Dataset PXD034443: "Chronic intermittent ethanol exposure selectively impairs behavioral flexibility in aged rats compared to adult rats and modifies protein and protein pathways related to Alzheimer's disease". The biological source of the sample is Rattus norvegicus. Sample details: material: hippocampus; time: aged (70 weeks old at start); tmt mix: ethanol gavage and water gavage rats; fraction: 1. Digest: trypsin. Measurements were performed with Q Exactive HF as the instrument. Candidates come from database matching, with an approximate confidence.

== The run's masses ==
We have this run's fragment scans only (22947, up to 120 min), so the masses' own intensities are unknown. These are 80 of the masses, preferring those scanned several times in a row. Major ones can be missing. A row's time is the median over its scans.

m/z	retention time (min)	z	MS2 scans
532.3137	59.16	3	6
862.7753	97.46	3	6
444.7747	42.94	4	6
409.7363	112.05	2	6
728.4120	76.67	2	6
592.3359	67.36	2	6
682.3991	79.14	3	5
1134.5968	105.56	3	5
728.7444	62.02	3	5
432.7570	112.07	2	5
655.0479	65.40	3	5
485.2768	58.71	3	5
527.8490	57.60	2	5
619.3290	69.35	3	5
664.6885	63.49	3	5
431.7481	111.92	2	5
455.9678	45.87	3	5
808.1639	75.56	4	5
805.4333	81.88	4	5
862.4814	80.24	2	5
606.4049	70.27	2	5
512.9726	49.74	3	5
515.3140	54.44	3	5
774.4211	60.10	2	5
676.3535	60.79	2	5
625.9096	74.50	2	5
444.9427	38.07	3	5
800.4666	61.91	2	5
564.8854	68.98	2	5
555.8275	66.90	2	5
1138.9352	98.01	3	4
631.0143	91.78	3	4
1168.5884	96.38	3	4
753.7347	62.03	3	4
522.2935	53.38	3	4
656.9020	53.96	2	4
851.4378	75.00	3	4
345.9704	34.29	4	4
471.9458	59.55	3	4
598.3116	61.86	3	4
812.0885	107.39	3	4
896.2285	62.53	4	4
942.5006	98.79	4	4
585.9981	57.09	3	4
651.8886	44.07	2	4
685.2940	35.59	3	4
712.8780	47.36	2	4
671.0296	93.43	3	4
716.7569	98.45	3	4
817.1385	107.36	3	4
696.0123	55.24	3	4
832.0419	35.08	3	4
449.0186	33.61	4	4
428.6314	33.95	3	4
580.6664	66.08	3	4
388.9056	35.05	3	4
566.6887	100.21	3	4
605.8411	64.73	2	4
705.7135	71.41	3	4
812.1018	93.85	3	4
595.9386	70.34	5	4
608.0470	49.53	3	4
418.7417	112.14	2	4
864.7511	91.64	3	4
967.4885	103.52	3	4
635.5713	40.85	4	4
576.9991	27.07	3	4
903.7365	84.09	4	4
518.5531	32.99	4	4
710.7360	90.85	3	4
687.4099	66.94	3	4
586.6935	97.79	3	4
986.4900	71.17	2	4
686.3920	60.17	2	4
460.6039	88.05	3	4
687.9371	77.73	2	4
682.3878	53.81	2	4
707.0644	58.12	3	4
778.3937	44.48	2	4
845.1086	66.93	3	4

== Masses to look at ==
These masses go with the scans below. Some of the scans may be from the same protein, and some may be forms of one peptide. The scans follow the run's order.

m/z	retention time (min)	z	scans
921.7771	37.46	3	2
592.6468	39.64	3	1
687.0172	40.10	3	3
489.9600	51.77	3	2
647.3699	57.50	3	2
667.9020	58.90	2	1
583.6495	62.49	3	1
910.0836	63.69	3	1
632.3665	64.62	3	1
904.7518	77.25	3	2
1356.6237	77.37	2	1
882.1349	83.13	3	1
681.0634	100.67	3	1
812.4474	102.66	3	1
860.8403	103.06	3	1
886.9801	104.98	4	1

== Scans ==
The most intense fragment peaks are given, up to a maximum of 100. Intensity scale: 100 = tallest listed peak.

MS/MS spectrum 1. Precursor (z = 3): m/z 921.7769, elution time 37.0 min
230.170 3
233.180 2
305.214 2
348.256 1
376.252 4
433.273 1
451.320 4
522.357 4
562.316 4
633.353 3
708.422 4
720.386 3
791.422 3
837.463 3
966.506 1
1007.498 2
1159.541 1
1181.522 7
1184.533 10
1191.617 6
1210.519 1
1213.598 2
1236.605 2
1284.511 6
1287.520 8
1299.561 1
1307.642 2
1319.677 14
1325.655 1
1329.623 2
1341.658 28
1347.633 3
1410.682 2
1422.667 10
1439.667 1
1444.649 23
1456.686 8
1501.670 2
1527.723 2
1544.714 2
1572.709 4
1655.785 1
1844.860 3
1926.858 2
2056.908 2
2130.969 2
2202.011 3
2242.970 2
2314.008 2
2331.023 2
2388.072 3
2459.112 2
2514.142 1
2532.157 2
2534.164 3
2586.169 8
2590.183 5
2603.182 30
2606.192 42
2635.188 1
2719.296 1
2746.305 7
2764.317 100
Plausible peptides: unidentified

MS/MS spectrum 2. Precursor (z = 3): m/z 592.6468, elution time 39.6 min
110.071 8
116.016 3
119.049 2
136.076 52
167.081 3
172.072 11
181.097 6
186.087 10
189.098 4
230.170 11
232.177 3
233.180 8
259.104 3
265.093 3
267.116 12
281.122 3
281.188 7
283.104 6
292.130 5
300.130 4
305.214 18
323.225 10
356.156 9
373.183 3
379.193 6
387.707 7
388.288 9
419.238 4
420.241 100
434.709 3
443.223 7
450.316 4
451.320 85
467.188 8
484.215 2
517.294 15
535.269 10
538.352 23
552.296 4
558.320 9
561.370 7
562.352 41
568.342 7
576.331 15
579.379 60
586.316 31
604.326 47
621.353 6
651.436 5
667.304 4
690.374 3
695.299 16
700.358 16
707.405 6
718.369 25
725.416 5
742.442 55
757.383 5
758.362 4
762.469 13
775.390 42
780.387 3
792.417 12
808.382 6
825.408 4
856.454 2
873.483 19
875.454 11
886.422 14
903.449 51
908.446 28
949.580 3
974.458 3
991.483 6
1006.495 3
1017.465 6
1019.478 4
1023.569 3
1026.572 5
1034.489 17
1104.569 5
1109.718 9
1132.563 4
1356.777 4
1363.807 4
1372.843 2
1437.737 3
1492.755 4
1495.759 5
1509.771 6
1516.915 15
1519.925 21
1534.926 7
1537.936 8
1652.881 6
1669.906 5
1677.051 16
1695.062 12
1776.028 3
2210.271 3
Plausible peptides:
- [+304.2071]-DPSNGQMYQK[+304.2071] [very high]
Protein: Ubiquitin conjugation factor E4 A (Ube4a, Q6P7A2)
Peak assignments:
  136.076 Imm-Y
  172.072 int(NG)
  186.087 int(GQ)
  259.104 int(SNG)
  292.130 int(YQ)
  300.130 int(NGQ)
  305.214 whole tag
  356.156 int(PSNG)
  420.241 b1
  451.320 y1
  484.215 int(PSNGQ)
  517.294 b2
  561.370 y2-H2O
  562.352 y2-NH3
  576.331 a3
  579.379 y2
  586.316 b3-H2O
  604.326 b3
  690.374 a4
  700.358 b4-H2O
  718.369 b4
  725.416 y3-NH3
  742.442 y3
  757.383 b5-H2O
  758.362 b5-NH3
  775.390 b5
  856.454 y4-NH3
  873.483 y4
  875.454 a6
  886.422 b6-NH3
  903.449 b6
  1006.495 a7
  1017.465 b7-NH3
  1034.489 b7

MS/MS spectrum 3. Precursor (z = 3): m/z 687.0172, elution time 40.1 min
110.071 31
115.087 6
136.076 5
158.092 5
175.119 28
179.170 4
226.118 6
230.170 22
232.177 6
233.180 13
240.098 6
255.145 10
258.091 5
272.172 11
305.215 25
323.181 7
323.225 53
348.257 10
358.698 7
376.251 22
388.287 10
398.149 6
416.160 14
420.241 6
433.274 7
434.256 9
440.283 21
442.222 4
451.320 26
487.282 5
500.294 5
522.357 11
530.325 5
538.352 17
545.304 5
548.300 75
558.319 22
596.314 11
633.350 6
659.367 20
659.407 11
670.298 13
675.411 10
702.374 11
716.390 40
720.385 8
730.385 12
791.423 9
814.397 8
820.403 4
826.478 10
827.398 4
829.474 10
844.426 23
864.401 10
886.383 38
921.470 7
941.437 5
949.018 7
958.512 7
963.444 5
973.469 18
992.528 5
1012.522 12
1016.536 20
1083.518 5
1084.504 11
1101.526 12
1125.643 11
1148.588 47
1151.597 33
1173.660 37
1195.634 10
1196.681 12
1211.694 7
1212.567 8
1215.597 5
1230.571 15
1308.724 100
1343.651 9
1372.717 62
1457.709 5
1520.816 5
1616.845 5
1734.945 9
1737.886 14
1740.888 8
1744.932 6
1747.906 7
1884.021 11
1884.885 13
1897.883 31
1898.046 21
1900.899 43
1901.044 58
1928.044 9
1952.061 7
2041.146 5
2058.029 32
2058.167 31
Plausible peptides:
- [+304.2071]-ENPALEQENGQEQLR [very high]
Protein: GPRIN family member 3 (Gprin3, A0ABK0LZG4)
Peak assignments:
  158.092 y1-NH3
  175.119 y1
  305.215 whole tag
  434.256 b1
  545.304 y4
  548.300 b2
  716.390 b4
  730.385 y6
  827.398 y7-NH3
  829.474 b5
  844.426 y7
  958.512 b6
  973.469 y8
  1083.518 y9-H2O
  1084.504 y9-NH3
  1101.526 y9
  1212.567 y10-H2O
  1230.571 y10
  1343.651 y11

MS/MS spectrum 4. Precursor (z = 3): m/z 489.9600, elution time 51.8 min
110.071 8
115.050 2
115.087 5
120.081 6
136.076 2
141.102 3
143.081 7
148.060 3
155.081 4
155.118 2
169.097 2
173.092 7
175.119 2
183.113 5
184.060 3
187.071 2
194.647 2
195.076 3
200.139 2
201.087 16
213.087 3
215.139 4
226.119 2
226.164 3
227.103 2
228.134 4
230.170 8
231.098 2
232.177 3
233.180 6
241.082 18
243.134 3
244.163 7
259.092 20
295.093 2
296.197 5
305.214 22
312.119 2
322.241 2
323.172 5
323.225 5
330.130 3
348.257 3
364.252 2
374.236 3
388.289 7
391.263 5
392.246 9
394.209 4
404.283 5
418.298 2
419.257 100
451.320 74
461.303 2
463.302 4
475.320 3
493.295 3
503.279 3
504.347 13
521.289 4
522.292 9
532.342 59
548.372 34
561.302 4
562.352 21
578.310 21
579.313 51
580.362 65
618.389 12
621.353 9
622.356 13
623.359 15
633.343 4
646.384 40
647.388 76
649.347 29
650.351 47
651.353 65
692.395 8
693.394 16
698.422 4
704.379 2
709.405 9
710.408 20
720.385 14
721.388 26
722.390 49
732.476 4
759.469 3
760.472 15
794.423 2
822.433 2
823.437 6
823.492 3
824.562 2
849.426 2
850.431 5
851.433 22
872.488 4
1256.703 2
Plausible peptides:
- [+304.2071]-NLNLEEK[+304.2071] [high]
Protein: Dynactin subunit 1 (Dctn1, P28023)
Peak assignments:
  226.164 y1++
  305.214 whole tag
  391.263 a1
  419.257 b1
  451.320 y1
  504.347 a2
  532.342 b2
  562.352 y2-H2O
  580.362 y2
  618.389 a3
  646.384 b3
  709.405 y3
  759.469 b4

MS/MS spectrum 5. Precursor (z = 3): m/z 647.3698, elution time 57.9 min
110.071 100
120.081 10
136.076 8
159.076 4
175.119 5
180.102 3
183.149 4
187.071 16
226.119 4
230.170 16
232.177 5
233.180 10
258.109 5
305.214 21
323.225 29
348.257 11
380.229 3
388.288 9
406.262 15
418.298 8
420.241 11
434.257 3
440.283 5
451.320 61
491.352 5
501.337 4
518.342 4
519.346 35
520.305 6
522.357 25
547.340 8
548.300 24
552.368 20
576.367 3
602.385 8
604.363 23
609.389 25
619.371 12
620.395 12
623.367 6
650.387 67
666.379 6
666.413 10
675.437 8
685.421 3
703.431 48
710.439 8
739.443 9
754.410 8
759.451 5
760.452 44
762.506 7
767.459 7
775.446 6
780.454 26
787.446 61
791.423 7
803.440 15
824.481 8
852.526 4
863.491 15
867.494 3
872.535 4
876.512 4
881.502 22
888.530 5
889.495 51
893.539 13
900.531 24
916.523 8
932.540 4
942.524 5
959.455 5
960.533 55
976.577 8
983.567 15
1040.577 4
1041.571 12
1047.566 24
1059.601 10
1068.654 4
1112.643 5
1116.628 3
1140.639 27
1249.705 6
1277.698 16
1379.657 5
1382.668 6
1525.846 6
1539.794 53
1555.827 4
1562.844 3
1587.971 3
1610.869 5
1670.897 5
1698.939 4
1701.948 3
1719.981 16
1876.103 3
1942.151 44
Plausible peptides:
- [+304.2071]-LEGVGEAVGGGTSAK[+304.2071] [very high]
Protein: Golgin subfamily A member 4 (Golga4, Q5U4E6)
Peak assignments:
  258.109 int(GEA)
  305.214 whole tag
  418.298 b1
  451.320 y1
  519.346 a2
  522.357 y2
  547.340 b2
  576.367 a3
  604.363 b3
  609.389 y3
  675.437 a4
  685.421 b4-H2O
  703.431 b4
  710.439 y4
  760.452 b5
  767.459 y5
  824.481 y6
  863.491 y7-H2O
  881.502 y7
  889.495 b6
  932.540 a7
  942.524 b7-H2O
  960.533 b7
  1059.601 b8
  1116.628 b9

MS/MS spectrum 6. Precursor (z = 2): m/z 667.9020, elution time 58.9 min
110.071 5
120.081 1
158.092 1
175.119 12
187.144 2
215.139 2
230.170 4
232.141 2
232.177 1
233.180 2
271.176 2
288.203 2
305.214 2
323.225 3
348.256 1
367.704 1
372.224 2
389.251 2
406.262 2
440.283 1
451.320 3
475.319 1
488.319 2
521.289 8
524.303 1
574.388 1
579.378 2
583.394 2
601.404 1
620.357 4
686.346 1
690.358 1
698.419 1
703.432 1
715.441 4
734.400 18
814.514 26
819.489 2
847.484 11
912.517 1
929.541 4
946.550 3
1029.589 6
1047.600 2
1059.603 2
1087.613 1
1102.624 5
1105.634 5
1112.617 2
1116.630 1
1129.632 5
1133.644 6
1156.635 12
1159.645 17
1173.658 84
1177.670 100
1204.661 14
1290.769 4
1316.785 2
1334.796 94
Plausible peptides:
- [+304.2071]-TDVNIVTIR [very high]
Protein: Isocitrate dehydrogenase [NAD] subunit alpha, mitochondrial (Idh3a, Q99NA5)
Peak assignments:
  158.092 y1-NH3
  175.119 y1
  271.176 y2-NH3
  288.203 y2
  305.214 whole tag
  372.224 y3-NH3
  389.251 y3
  406.262 b1
  488.319 y4
  521.289 b2
  583.394 y5-H2O
  601.404 y5
  620.357 b3
  698.419 y6-NH3
  715.441 y6
  734.400 b4
  814.514 y7
  819.489 a5
  847.484 b5
  912.517 y8-NH3
  929.541 y8
  946.550 b6
  1029.589 b7-H2O
  1047.600 b7
  1334.796 prec

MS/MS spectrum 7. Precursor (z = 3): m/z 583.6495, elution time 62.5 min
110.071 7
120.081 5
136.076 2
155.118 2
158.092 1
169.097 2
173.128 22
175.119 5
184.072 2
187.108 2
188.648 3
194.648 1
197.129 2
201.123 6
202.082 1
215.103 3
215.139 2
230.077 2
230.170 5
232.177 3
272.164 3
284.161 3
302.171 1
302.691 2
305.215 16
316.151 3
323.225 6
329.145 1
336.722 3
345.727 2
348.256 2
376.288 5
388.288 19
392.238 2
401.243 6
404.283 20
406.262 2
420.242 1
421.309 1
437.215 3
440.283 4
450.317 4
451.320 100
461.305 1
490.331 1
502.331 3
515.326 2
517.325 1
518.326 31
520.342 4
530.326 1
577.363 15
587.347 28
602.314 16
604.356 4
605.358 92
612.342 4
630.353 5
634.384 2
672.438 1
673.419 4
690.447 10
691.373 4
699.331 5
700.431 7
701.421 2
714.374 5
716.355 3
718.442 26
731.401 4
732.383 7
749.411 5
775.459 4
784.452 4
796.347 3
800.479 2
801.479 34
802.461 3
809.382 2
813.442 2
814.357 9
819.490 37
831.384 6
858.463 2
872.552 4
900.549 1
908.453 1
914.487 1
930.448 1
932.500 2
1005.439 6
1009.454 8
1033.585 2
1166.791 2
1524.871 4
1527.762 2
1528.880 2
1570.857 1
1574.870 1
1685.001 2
Plausible peptides:
- [+304.2071]-VNSITVDNC[+47.9847]K[+304.2071] [high]
Protein: Adenylyl cyclase-associated protein 2 (Cap2, P52481)
Peak assignments:
  173.128 int(SI-CO)
  184.072 int(NS-H2O)
  187.108 int(VD-CO)
  197.129 int(IT-H2O)
  201.123 int(SI)
  202.082 int(NS)
  215.103 int(VD)
  215.139 int(IT)
  230.077 int(DN)
  284.161 int(SIT-H2O)
  302.171 int(SIT)
  305.215 whole tag
  316.151 int(TVD)
  329.145 int(VDN)
  376.288 a1
  404.283 b1
  451.320 y1
  490.331 a2
  518.326 b2
  577.363 a3
  587.347 b3-H2O
  602.314 y2
  605.358 b3
  690.447 a4
  699.331 y3-NH3
  700.431 b4-H2O
  701.421 b4-NH3
  716.355 y3
  718.442 b4
  801.479 b5-H2O
  802.461 b5-NH3
  814.357 y4-NH3
  819.490 b5
  831.384 y4
  900.549 b6-H2O
  930.448 y5
  1033.585 b7

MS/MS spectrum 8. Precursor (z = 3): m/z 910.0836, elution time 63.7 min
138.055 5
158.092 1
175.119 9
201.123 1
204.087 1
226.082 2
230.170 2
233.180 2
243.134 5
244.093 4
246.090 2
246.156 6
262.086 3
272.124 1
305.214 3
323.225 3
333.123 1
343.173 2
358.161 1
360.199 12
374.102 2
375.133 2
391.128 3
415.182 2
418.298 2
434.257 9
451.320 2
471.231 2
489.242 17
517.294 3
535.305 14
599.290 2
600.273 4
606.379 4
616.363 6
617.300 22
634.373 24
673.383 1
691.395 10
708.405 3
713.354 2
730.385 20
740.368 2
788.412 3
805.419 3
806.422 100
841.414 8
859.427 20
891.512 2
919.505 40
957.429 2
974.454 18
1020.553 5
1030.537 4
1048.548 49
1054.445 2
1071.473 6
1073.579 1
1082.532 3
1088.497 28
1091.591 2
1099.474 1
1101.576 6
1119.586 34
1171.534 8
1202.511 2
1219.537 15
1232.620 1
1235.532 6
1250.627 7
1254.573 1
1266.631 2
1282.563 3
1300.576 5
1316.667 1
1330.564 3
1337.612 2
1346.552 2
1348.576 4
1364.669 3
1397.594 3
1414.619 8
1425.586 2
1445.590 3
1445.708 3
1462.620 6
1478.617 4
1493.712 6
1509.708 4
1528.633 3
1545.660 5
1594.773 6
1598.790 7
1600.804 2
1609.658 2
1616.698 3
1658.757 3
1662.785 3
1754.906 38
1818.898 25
Plausible peptides:
- [+304.2071]-ETVGDLEAM[+15.9949]NEMNDELQENAR [high]
Protein: Dynactin subunit 1 (Dctn1, P28023)
Peak assignments:
  158.092 y1-NH3
  175.119 y1
  201.123 int(TV)
  226.082 int(NE-H2O)
  243.134 int(LE)
  244.093 int(NE)
  246.090 int(MN)
  246.156 y2
  262.086 int(M[+15.9949]N)
  272.124 int(VGD)
  305.214 whole tag
  333.123 int(AM[+15.9949]N)
  343.173 y3-NH3
  358.161 int(DLE)
  360.199 y3
  375.133 int(NEM)
  391.128 int(M[+15.9949]NE)
  415.182 int(GDLE)
  434.257 b1
  471.231 y4-H2O
  489.242 y4
  517.294 b2-H2O
  535.305 b2
  599.290 y5-H2O
  600.273 y5-NH3
  606.379 a3
  616.363 b3-H2O
  617.300 y5
  634.373 b3
  673.383 b4-H2O
  691.395 b4
  713.354 y6-NH3
  730.385 y6
  788.412 b5-H2O
  806.422 b5
  841.414 y7-H2O
  859.427 y7
  891.512 a6
  919.505 b6
  957.429 y8-NH3
  974.454 y8
  1020.553 a7
  1030.537 b7-H2O
  1048.548 b7
  1071.473 y9-NH3
  1088.497 y9
  1091.591 a8
  1101.576 b8-H2O
  1119.586 b8
  1202.511 y10-NH3
  1219.537 y10
  1266.631 b9
  1316.667 b10-CH4SO
  1330.564 y11-H2O
  1348.576 y11
  1445.590 y12-NH3
  1445.708 b11-CH4SO
  1462.620 y12
  1509.708 b11
  1545.660 y13-CH4SO
  1609.658 y13
  1616.698 y14-CH4SO

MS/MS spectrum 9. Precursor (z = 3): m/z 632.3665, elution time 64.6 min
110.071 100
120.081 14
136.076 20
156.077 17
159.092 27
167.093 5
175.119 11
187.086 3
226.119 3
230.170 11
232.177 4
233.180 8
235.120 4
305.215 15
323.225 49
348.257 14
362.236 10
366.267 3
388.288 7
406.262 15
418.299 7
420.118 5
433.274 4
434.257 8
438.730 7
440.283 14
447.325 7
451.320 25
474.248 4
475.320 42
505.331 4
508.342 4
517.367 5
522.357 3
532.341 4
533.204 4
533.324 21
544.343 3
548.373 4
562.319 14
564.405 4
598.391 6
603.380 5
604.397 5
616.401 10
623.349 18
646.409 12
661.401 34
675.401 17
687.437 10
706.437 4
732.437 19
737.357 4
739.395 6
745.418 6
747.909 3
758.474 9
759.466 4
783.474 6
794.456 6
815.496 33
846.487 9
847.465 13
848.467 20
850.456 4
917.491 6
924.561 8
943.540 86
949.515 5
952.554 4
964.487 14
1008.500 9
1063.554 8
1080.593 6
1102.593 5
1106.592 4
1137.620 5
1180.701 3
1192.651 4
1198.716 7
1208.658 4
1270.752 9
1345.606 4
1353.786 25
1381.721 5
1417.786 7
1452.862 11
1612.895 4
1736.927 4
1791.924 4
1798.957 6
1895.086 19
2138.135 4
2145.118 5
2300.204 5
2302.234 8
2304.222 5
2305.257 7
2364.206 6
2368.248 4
Plausible peptides:
- [+304.2071]-TPIAAGHPSMNLLLR [very high]
Protein: Isocitrate dehydrogenase [NAD] subunit alpha, mitochondrial (Idh3a, Q99NA5)
Peak assignments:
  110.071 Imm-H
  175.119 y1
  305.215 whole tag
  406.262 b1
  475.320 a2
  598.391 b3-H2O
  616.401 b3
  687.437 b4
  739.395 b12-NH3++
  745.418 y14++
  747.909 b12++
  758.474 b5
  815.496 b6
  846.487 y7
  924.561 a7
  943.540 y8
  952.554 b7
  1080.593 y9
  1137.620 y10
  1208.658 y11
  1381.721 b11
  1895.086 prec

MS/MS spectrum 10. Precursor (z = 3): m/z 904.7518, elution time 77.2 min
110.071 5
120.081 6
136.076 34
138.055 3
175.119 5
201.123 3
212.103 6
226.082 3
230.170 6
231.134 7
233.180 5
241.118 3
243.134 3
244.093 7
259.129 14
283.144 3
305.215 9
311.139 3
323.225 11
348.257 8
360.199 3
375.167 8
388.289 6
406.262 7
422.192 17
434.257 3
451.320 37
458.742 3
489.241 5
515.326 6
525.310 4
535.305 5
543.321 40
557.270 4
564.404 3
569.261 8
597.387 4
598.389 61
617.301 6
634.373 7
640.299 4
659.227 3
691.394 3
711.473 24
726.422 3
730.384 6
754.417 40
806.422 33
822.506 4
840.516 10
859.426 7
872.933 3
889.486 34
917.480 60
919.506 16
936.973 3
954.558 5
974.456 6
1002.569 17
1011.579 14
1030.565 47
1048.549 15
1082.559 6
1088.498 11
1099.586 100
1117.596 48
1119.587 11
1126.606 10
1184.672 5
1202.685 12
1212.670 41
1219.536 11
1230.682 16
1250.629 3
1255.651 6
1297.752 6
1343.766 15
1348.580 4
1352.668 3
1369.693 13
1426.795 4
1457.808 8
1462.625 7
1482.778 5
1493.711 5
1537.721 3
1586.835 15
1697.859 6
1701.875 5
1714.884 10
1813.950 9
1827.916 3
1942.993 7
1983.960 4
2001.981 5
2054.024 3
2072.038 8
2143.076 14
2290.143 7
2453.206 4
Relative to scan 8, the neutral mass is about 16.00 Da lighter. Shared peaks include that scan's y5, y6, y7, y8, y9, y10, y11 and y12. Shifted by that mass: that scan's b9 to 1250.629, b11 to 1493.711.
Plausible peptides:
- [+304.2071]-ETVGDLEAMNEMNDELQENAR [high]
Protein: Dynactin subunit 1 (Dctn1, P28023)
Peak assignments:
  175.119 y1
  305.215 whole tag
  360.199 y3
  406.262 a1
  434.257 b1
  489.241 y4
  535.305 b2
  617.301 y5
  634.373 b3
  691.394 b4
  730.384 y6
  806.422 b5
  859.426 y7
  919.506 b6
  974.456 y8
  1048.549 b7
  1088.498 y9
  1119.587 b8
  1219.536 y10
  1250.629 b9
  1348.580 y11
  1462.625 y12
  1493.711 b11

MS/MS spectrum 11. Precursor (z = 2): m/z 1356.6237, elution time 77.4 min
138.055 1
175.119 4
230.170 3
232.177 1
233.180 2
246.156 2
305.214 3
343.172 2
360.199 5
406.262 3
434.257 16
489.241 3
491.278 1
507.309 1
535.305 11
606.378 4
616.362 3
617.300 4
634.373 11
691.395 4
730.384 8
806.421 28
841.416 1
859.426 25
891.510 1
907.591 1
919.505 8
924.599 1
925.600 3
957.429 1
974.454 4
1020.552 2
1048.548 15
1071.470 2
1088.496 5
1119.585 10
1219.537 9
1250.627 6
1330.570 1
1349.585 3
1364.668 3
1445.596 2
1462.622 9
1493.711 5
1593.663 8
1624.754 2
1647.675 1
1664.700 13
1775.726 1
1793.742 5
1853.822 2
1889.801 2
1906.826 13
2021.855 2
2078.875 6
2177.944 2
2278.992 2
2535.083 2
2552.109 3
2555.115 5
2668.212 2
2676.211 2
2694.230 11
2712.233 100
Same neutral mass as scan 10, at another charge and at about the same time. Recurring here: scan 10's y4, y5, y6, y7, y8, y9, y10 and y12.
Plausible peptides:
- [+304.2071]-ETVGDLEAMNEMNDELQENAR [very high]
Protein: Dynactin subunit 1 (Dctn1, P28023)
Peak assignments:
  175.119 y1
  246.156 y2
  305.214 whole tag
  343.172 y3-NH3
  360.199 y3
  406.262 a1
  434.257 b1
  489.241 y4
  507.309 a2
  535.305 b2
  606.378 a3
  616.362 b3-H2O
  617.300 y5
  634.373 b3
  691.395 b4
  730.384 y6
  806.421 b5
  841.416 y7-H2O
  859.426 y7
  891.510 a6
  919.505 b6
  957.429 y8-NH3
  974.454 y8
  1020.552 a7
  1048.548 b7
  1071.470 y9-NH3
  1088.496 y9
  1119.585 b8
  1219.537 y10
  1250.627 b9
  1330.570 y11-H2O
  1364.668 b10
  1445.596 y12-NH3
  1462.622 y12
  1493.711 b11
  1593.663 y13
  1624.754 b12
  1647.675 y14-NH3
  1664.700 y14
  1775.726 y15-H2O
  1793.742 y15
  1853.822 b14
  1889.801 y16-NH3
  1906.826 y16
  2021.855 y17
  2078.875 y18
  2177.944 y19
  2278.992 y20
  2712.233 prec

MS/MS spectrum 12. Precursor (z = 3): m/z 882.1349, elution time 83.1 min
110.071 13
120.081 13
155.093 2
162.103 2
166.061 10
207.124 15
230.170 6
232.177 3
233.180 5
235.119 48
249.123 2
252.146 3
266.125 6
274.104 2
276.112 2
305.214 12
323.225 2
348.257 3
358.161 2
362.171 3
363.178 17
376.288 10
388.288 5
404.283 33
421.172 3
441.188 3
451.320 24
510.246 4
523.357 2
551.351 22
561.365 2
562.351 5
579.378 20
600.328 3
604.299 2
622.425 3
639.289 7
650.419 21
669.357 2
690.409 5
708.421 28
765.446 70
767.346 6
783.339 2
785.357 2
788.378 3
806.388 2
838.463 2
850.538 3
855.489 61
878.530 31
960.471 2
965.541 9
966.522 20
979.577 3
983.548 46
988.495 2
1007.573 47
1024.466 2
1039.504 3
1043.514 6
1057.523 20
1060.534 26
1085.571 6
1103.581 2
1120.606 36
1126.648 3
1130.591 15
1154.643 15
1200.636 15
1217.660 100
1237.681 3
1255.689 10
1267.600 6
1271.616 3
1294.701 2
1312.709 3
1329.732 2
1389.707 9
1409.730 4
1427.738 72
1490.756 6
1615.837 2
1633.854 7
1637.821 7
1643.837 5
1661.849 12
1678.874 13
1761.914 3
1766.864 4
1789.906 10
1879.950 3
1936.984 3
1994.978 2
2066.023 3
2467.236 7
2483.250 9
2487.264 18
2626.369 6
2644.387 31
Plausible peptides:
- [+304.2071]-VFVDIEFTGDPHQFEQK[+304.2071] [very high]
Protein: Ubiquitin conjugation factor E4 A (Ube4a, Q6P7A2)
Peak assignments:
  110.071 Imm-H
  120.081 Imm-F
  207.124 int(PH-CO)
  235.119 int(PH)
  249.123 int(FT)
  266.125 int(HQ)
  274.104 int(TGD)
  305.214 whole tag
  358.161 int(DIE)
  362.171 int(FVD)
  363.178 int(PHQ)
  376.288 a1
  404.283 b1
  421.172 int(FTGD)
  451.320 y1
  510.246 int(PHQF)
  523.357 a2
  551.351 b2
  561.365 y2-H2O
  562.351 y2-NH3
  579.378 y2
  600.328 y7-H2O++
  622.425 a3
  639.289 int(PHQFE)
  650.419 b3
  690.409 y3-H2O
  708.421 y3
  765.446 b4
  767.346 int(PHQFEQ)
  838.463 y4-NH3
  850.538 a5
  855.489 y4
  878.530 b5
  960.471 b14-NH3++
  965.541 y5-H2O
  966.522 y5-NH3
  979.577 a6
  983.548 y5
  1007.573 b6
  1103.581 y6-NH3
  1120.606 y6
  1126.648 a7
  1154.643 b7
  1200.636 y7-NH3
  1217.660 y7
  1237.681 b8-H2O
  1255.689 b8
  1294.701 b9-H2O
  1312.709 b9
  1389.707 y9
  1409.730 b10-H2O
  1427.738 b10
  1490.756 y10
  1633.854 a12
  1637.821 y11
  1643.837 b12-H2O
  1661.849 b12
  1761.914 a13
  1766.864 y12
  1789.906 b13
  1879.950 y13
  1936.984 b14
  1994.978 y14
  2066.023 b15
  2644.387 prec

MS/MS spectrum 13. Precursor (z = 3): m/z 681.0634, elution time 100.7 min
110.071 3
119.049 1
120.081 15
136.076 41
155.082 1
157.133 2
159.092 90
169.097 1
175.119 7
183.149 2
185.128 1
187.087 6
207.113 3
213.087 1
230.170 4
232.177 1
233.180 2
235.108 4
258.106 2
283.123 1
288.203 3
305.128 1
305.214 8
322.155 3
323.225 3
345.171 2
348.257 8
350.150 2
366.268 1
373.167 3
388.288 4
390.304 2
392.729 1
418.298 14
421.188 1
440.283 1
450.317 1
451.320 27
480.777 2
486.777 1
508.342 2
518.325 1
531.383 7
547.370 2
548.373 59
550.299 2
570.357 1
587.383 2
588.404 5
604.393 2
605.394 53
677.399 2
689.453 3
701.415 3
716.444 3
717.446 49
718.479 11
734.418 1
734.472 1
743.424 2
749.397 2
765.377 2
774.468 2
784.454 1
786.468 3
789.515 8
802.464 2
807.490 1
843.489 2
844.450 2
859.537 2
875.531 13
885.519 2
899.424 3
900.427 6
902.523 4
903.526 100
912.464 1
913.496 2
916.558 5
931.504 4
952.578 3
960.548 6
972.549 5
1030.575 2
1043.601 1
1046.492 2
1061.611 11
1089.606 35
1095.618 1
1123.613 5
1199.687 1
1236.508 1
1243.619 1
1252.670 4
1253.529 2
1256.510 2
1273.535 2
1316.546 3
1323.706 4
Plausible peptides:
- [+304.2071]-ILGEWWYALGPK[+304.2071] [very high]
Protein: Protein capicua homolog (Cic, A0A8I6APH0)
Peak assignments:
  136.076 Imm-Y
  155.082 int(GP)
  157.133 int(AL-CO)
  159.092 Imm-W
  185.128 int(AL)
  207.113 int(YA-CO)
  235.108 int(YA)
  305.214 whole tag
  322.155 int(WY-CO)
  345.171 int(WW-CO)
  350.150 int(WY)
  373.167 int(WW)
  390.304 a1
  418.298 b1
  421.188 int(WYA)
  451.320 y1
  531.383 b2
  548.373 y2
  587.383 y3-H2O
  588.404 b3
  605.394 y3
  689.453 a4
  717.446 b4
  718.479 y4
  789.515 y5
  875.531 a5
  885.519 b5-H2O
  903.526 b5
  952.578 y6
  1061.611 a6
  1089.606 b6
  1252.670 b7
  1323.706 b8

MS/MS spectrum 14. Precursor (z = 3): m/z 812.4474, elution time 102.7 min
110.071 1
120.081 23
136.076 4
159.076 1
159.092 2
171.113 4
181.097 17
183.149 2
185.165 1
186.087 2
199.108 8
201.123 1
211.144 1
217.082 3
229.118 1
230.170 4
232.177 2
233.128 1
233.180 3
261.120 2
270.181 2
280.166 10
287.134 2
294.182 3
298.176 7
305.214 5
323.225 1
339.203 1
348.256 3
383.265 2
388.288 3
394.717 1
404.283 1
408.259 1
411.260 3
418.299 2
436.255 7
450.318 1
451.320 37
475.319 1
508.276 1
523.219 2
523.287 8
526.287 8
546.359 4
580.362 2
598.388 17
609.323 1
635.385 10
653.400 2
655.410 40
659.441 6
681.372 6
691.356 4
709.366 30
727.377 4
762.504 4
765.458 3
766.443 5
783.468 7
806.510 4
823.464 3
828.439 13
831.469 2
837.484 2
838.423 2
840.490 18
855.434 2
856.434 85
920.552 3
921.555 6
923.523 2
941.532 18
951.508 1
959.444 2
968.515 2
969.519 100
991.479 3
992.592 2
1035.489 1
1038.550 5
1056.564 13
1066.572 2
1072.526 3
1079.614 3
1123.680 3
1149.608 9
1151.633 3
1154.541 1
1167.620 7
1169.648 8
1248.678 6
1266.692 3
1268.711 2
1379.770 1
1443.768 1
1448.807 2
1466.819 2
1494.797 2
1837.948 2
Plausible peptides:
- [+304.2071]-MSWFLPTVLDTGQGFK[+304.2071] [very high]
Protein: Transmembrane protein 168 (Tmem168, Q5PQM0)
Peak assignments:
  120.081 Imm-F
  159.076 int(TG)
  159.092 Imm-W
  171.113 int(PT-CO)
  181.097 int(PT-H2O)
  183.149 int(LP-CO)
  186.087 int(GQ)
  199.108 int(PT)
  201.123 int(TV)
  211.144 int(LP)
  217.082 int(DT)
  229.118 int(LD)
  280.166 int(PTV-H2O)
  287.134 int(TGQ)
  298.176 int(PTV)
  305.214 whole tag
  408.259 a1
  411.260 int(LPTV)
  436.255 b1
  451.320 y1
  523.287 b2
  526.287 int(PTVLD)
  598.388 y2
  655.410 y3
  681.372 a3
  691.356 b3-H2O
  709.366 b3
  765.458 y4-H2O
  766.443 y4-NH3
  783.468 y4
  823.464 y5-NH3
  828.439 a4
  838.423 b4-H2O
  840.490 y5
  856.434 b4
  923.523 y6-H2O
  941.532 y6
  951.508 b5-H2O
  969.519 b5
  1038.550 y7-H2O
  1056.564 y7
  1066.572 b6
  1149.608 b7-H2O
  1151.633 y8-H2O
  1167.620 b7
  1169.648 y8
  1248.678 b8-H2O
  1266.692 b8
  1268.711 y9
  1379.770 b9
  1448.807 y11-H2O
  1466.819 y11
  1494.797 b10
  1837.948 b14

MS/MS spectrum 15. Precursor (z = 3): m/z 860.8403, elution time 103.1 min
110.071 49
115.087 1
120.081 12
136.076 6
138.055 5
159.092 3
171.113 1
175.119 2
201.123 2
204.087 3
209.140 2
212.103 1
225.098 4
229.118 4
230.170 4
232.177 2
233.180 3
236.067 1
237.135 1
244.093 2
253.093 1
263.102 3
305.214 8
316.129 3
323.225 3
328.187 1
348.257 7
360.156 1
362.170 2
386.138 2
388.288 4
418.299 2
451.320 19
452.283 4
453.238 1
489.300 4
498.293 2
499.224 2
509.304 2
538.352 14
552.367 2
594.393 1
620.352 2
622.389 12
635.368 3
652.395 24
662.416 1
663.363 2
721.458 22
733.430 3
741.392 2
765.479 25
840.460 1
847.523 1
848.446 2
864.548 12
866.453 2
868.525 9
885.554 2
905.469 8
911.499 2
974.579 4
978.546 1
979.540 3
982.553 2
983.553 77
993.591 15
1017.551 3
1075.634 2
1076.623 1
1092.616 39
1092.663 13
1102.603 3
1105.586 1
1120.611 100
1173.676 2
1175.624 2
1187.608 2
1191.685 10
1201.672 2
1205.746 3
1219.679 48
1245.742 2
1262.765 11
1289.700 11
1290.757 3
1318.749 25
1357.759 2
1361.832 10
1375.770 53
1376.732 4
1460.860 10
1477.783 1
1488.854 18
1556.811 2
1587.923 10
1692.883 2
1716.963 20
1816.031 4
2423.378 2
Plausible peptides:
- [+304.2071]-FGLVFDHVVGIVEVINSK[+304.2071] [very high]
Protein: Adenylyl cyclase-associated protein 2 (Cap2, P52481)
Peak assignments:
  110.071 Imm-H
  120.081 Imm-F
  171.113 int(GL)
  201.123 int(VE-CO)
  209.140 int(HV-CO)
  225.098 int(DH-CO)
  229.118 int(VE)
  237.135 int(HV)
  253.093 int(DH)
  263.102 int(FD)
  305.214 whole tag
  328.187 int(VEV)
  362.170 int(VFD)
  451.320 y1
  452.283 b1
  509.304 b2
  538.352 y2
  594.393 a3
  622.389 b3
  635.368 y3-NH3
  652.395 y3
  721.458 b4
  765.479 y4
  847.523 y5-NH3
  864.548 y5
  868.525 b5
  983.553 b6
  993.591 y6
  1075.634 y7-NH3
  1092.616 a7
  1092.663 y7
  1102.603 b7-H2O
  1120.611 b7
  1191.685 a8
  1201.672 b8-H2O
  1205.746 y8
  1219.679 b8
  1245.742 y9-NH3
  1262.765 y9
  1290.757 prec++
  1318.749 b9
  1357.759 b10-H2O
  1361.832 y10
  1375.770 b10
  1460.860 a11
  1488.854 b11
  1587.923 b12
  1716.963 b13
  1816.031 b14

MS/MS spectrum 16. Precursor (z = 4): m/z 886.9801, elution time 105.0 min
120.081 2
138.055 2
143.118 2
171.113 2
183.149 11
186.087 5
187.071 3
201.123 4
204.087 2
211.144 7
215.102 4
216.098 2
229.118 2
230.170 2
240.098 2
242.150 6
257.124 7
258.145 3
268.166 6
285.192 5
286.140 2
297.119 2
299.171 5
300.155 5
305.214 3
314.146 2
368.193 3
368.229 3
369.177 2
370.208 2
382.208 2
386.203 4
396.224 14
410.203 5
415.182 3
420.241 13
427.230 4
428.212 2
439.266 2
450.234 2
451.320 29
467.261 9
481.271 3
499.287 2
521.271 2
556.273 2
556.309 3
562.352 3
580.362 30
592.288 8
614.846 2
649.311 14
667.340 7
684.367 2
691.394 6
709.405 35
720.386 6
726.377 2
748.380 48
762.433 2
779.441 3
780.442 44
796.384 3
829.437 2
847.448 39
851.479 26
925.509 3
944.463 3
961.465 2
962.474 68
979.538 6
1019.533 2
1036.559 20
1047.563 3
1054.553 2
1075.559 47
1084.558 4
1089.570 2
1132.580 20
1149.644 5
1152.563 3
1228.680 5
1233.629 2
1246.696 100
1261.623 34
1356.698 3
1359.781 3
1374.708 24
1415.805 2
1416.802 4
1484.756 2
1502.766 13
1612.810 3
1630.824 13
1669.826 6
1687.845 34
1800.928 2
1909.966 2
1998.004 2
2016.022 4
Plausible peptides:
- [+304.2071]-N[+0.9840]GDGVVDIGELQQGLQSLGIPLGQAAEEK[+304.2071] [very high]
Protein: Mitochondrial adenyl nucleotide antiporter SLC25A24 (Slc25a24, B1WC67)
Peak assignments:
  143.118 int(IG-CO)
  171.113 int(IG)
  183.149 int(IP-CO)
  186.087 int(QG)
  187.071 int(GE)
  201.123 int(SL)
  211.144 int(IP)
  215.102 int(VD)
  216.098 int(QS)
  229.118 int(DI)
  242.150 int(LQ)
  257.124 int(QQ)
  258.145 int(SLG)
  268.166 int(GIP)
  286.140 int(DIG)
  299.171 int(QGL)
  300.155 int(IGE)
  305.214 whole tag
  314.146 int(QQG)
  370.208 int(LQQ)
  382.208 y4-NH3++
  386.203 int(GLQS)
  396.224 int(PLGQ)
  415.182 int(DIGE)
  420.241 b1
  427.230 int(LQQG)
  428.212 int(GELQ)
  451.320 y1
  467.261 int(PLGQA)
  481.271 y6-H2O++
  562.352 y2-H2O
  580.362 y2
  592.288 b3
  614.846 y9-H2O++
  649.311 b4
  691.394 y3-H2O
  709.405 y3
  720.386 a5
  748.380 b5
  762.433 y4-H2O
  780.442 y4
  829.437 b6-H2O
  847.448 b6
  851.479 y5
  944.463 b7-H2O
  962.474 b7
  979.538 y6
  1019.533 y7-NH3
  1036.559 y7
  1047.563 a8
  1075.559 b8
  1132.580 b9
  1149.644 y8
  1228.680 y9-H2O
  1233.629 a10
  1246.696 y9
  1261.623 b10
  1356.698 b11-H2O
  1359.781 y10
  1374.708 b11
  1416.802 y11
  1484.756 b12-H2O
  1502.766 b12
  1612.810 b13-H2O
  1630.824 b13
  1669.826 b14-H2O
  1687.845 b14
  1800.928 b15
  1998.004 b17-H2O
  2016.022 b17

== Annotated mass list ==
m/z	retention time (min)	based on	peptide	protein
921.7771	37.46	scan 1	unknown	-
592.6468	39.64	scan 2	[+304.2071]-DPSNGQMYQK[+304.2071]	Ube4a
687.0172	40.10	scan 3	[+304.2071]-ENPALEQENGQEQLR	Gprin3
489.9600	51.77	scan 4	[+304.2071]-NLNLEEK[+304.2071]	Dctn1
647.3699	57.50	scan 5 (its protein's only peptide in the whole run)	[+304.2071]-LEGVGEAVGGGTSAK[+304.2071]	Golga4 (rests on one peptide)
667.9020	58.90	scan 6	[+304.2071]-TDVNIVTIR	Idh3a
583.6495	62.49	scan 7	[+304.2071]-VNSITVDNC[+47.9847]K[+304.2071]	Cap2
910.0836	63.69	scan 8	[+304.2071]-ETVGDLEAM[+15.9949]NEMNDELQENAR	Dctn1
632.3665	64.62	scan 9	[+304.2071]-TPIAAGHPSMNLLLR	Idh3a
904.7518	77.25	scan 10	[+304.2071]-ETVGDLEAMNEMNDELQENAR	Dctn1
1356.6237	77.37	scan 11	[+304.2071]-ETVGDLEAMNEMNDELQENAR	Dctn1
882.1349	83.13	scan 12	[+304.2071]-VFVDIEFTGDPHQFEQK[+304.2071]	Ube4a
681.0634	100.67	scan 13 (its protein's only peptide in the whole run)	[+304.2071]-ILGEWWYALGPK[+304.2071]	Cic (rests on one peptide)
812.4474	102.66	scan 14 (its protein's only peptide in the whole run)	[+304.2071]-MSWFLPTVLDTGQGFK[+304.2071]	Tmem168 (rests on one peptide)
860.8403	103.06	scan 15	[+304.2071]-FGLVFDHVVGIVEVINSK[+304.2071]	Cap2
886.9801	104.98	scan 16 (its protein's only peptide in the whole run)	[+304.2071]-N[+0.9840]GDGVVDIGELQQGLQSLGIPLGQAAEEK[+304.2071]	Slc25a24 (rests on one peptide)

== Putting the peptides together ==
- Scans 2 and 12: 2 peptides of Ubiquitin conjugation factor E4 A (Ube4a, Q6P7A2). These scans cover residues 318-327 and 725-741 of its 1066 residues.
- Scans 4, 8, 10 and 11: 2 peptides of Dynactin subunit 1 (Dctn1, P28023). These scans cover residues 446-452 and 458-478 of its 1280 residues.
- Scans 6 and 9: 2 peptides of Isocitrate dehydrogenase [NAD] subunit alpha, mitochondrial (Idh3a, Q99NA5). These scans cover residues 101-115 and 138-146 of its 366 residues.
- Scans 7 and 15: 2 peptides of Adenylyl cyclase-associated protein 2 (Cap2, P52481). These scans cover residues 370-379 and 381-398 of its 477 residues.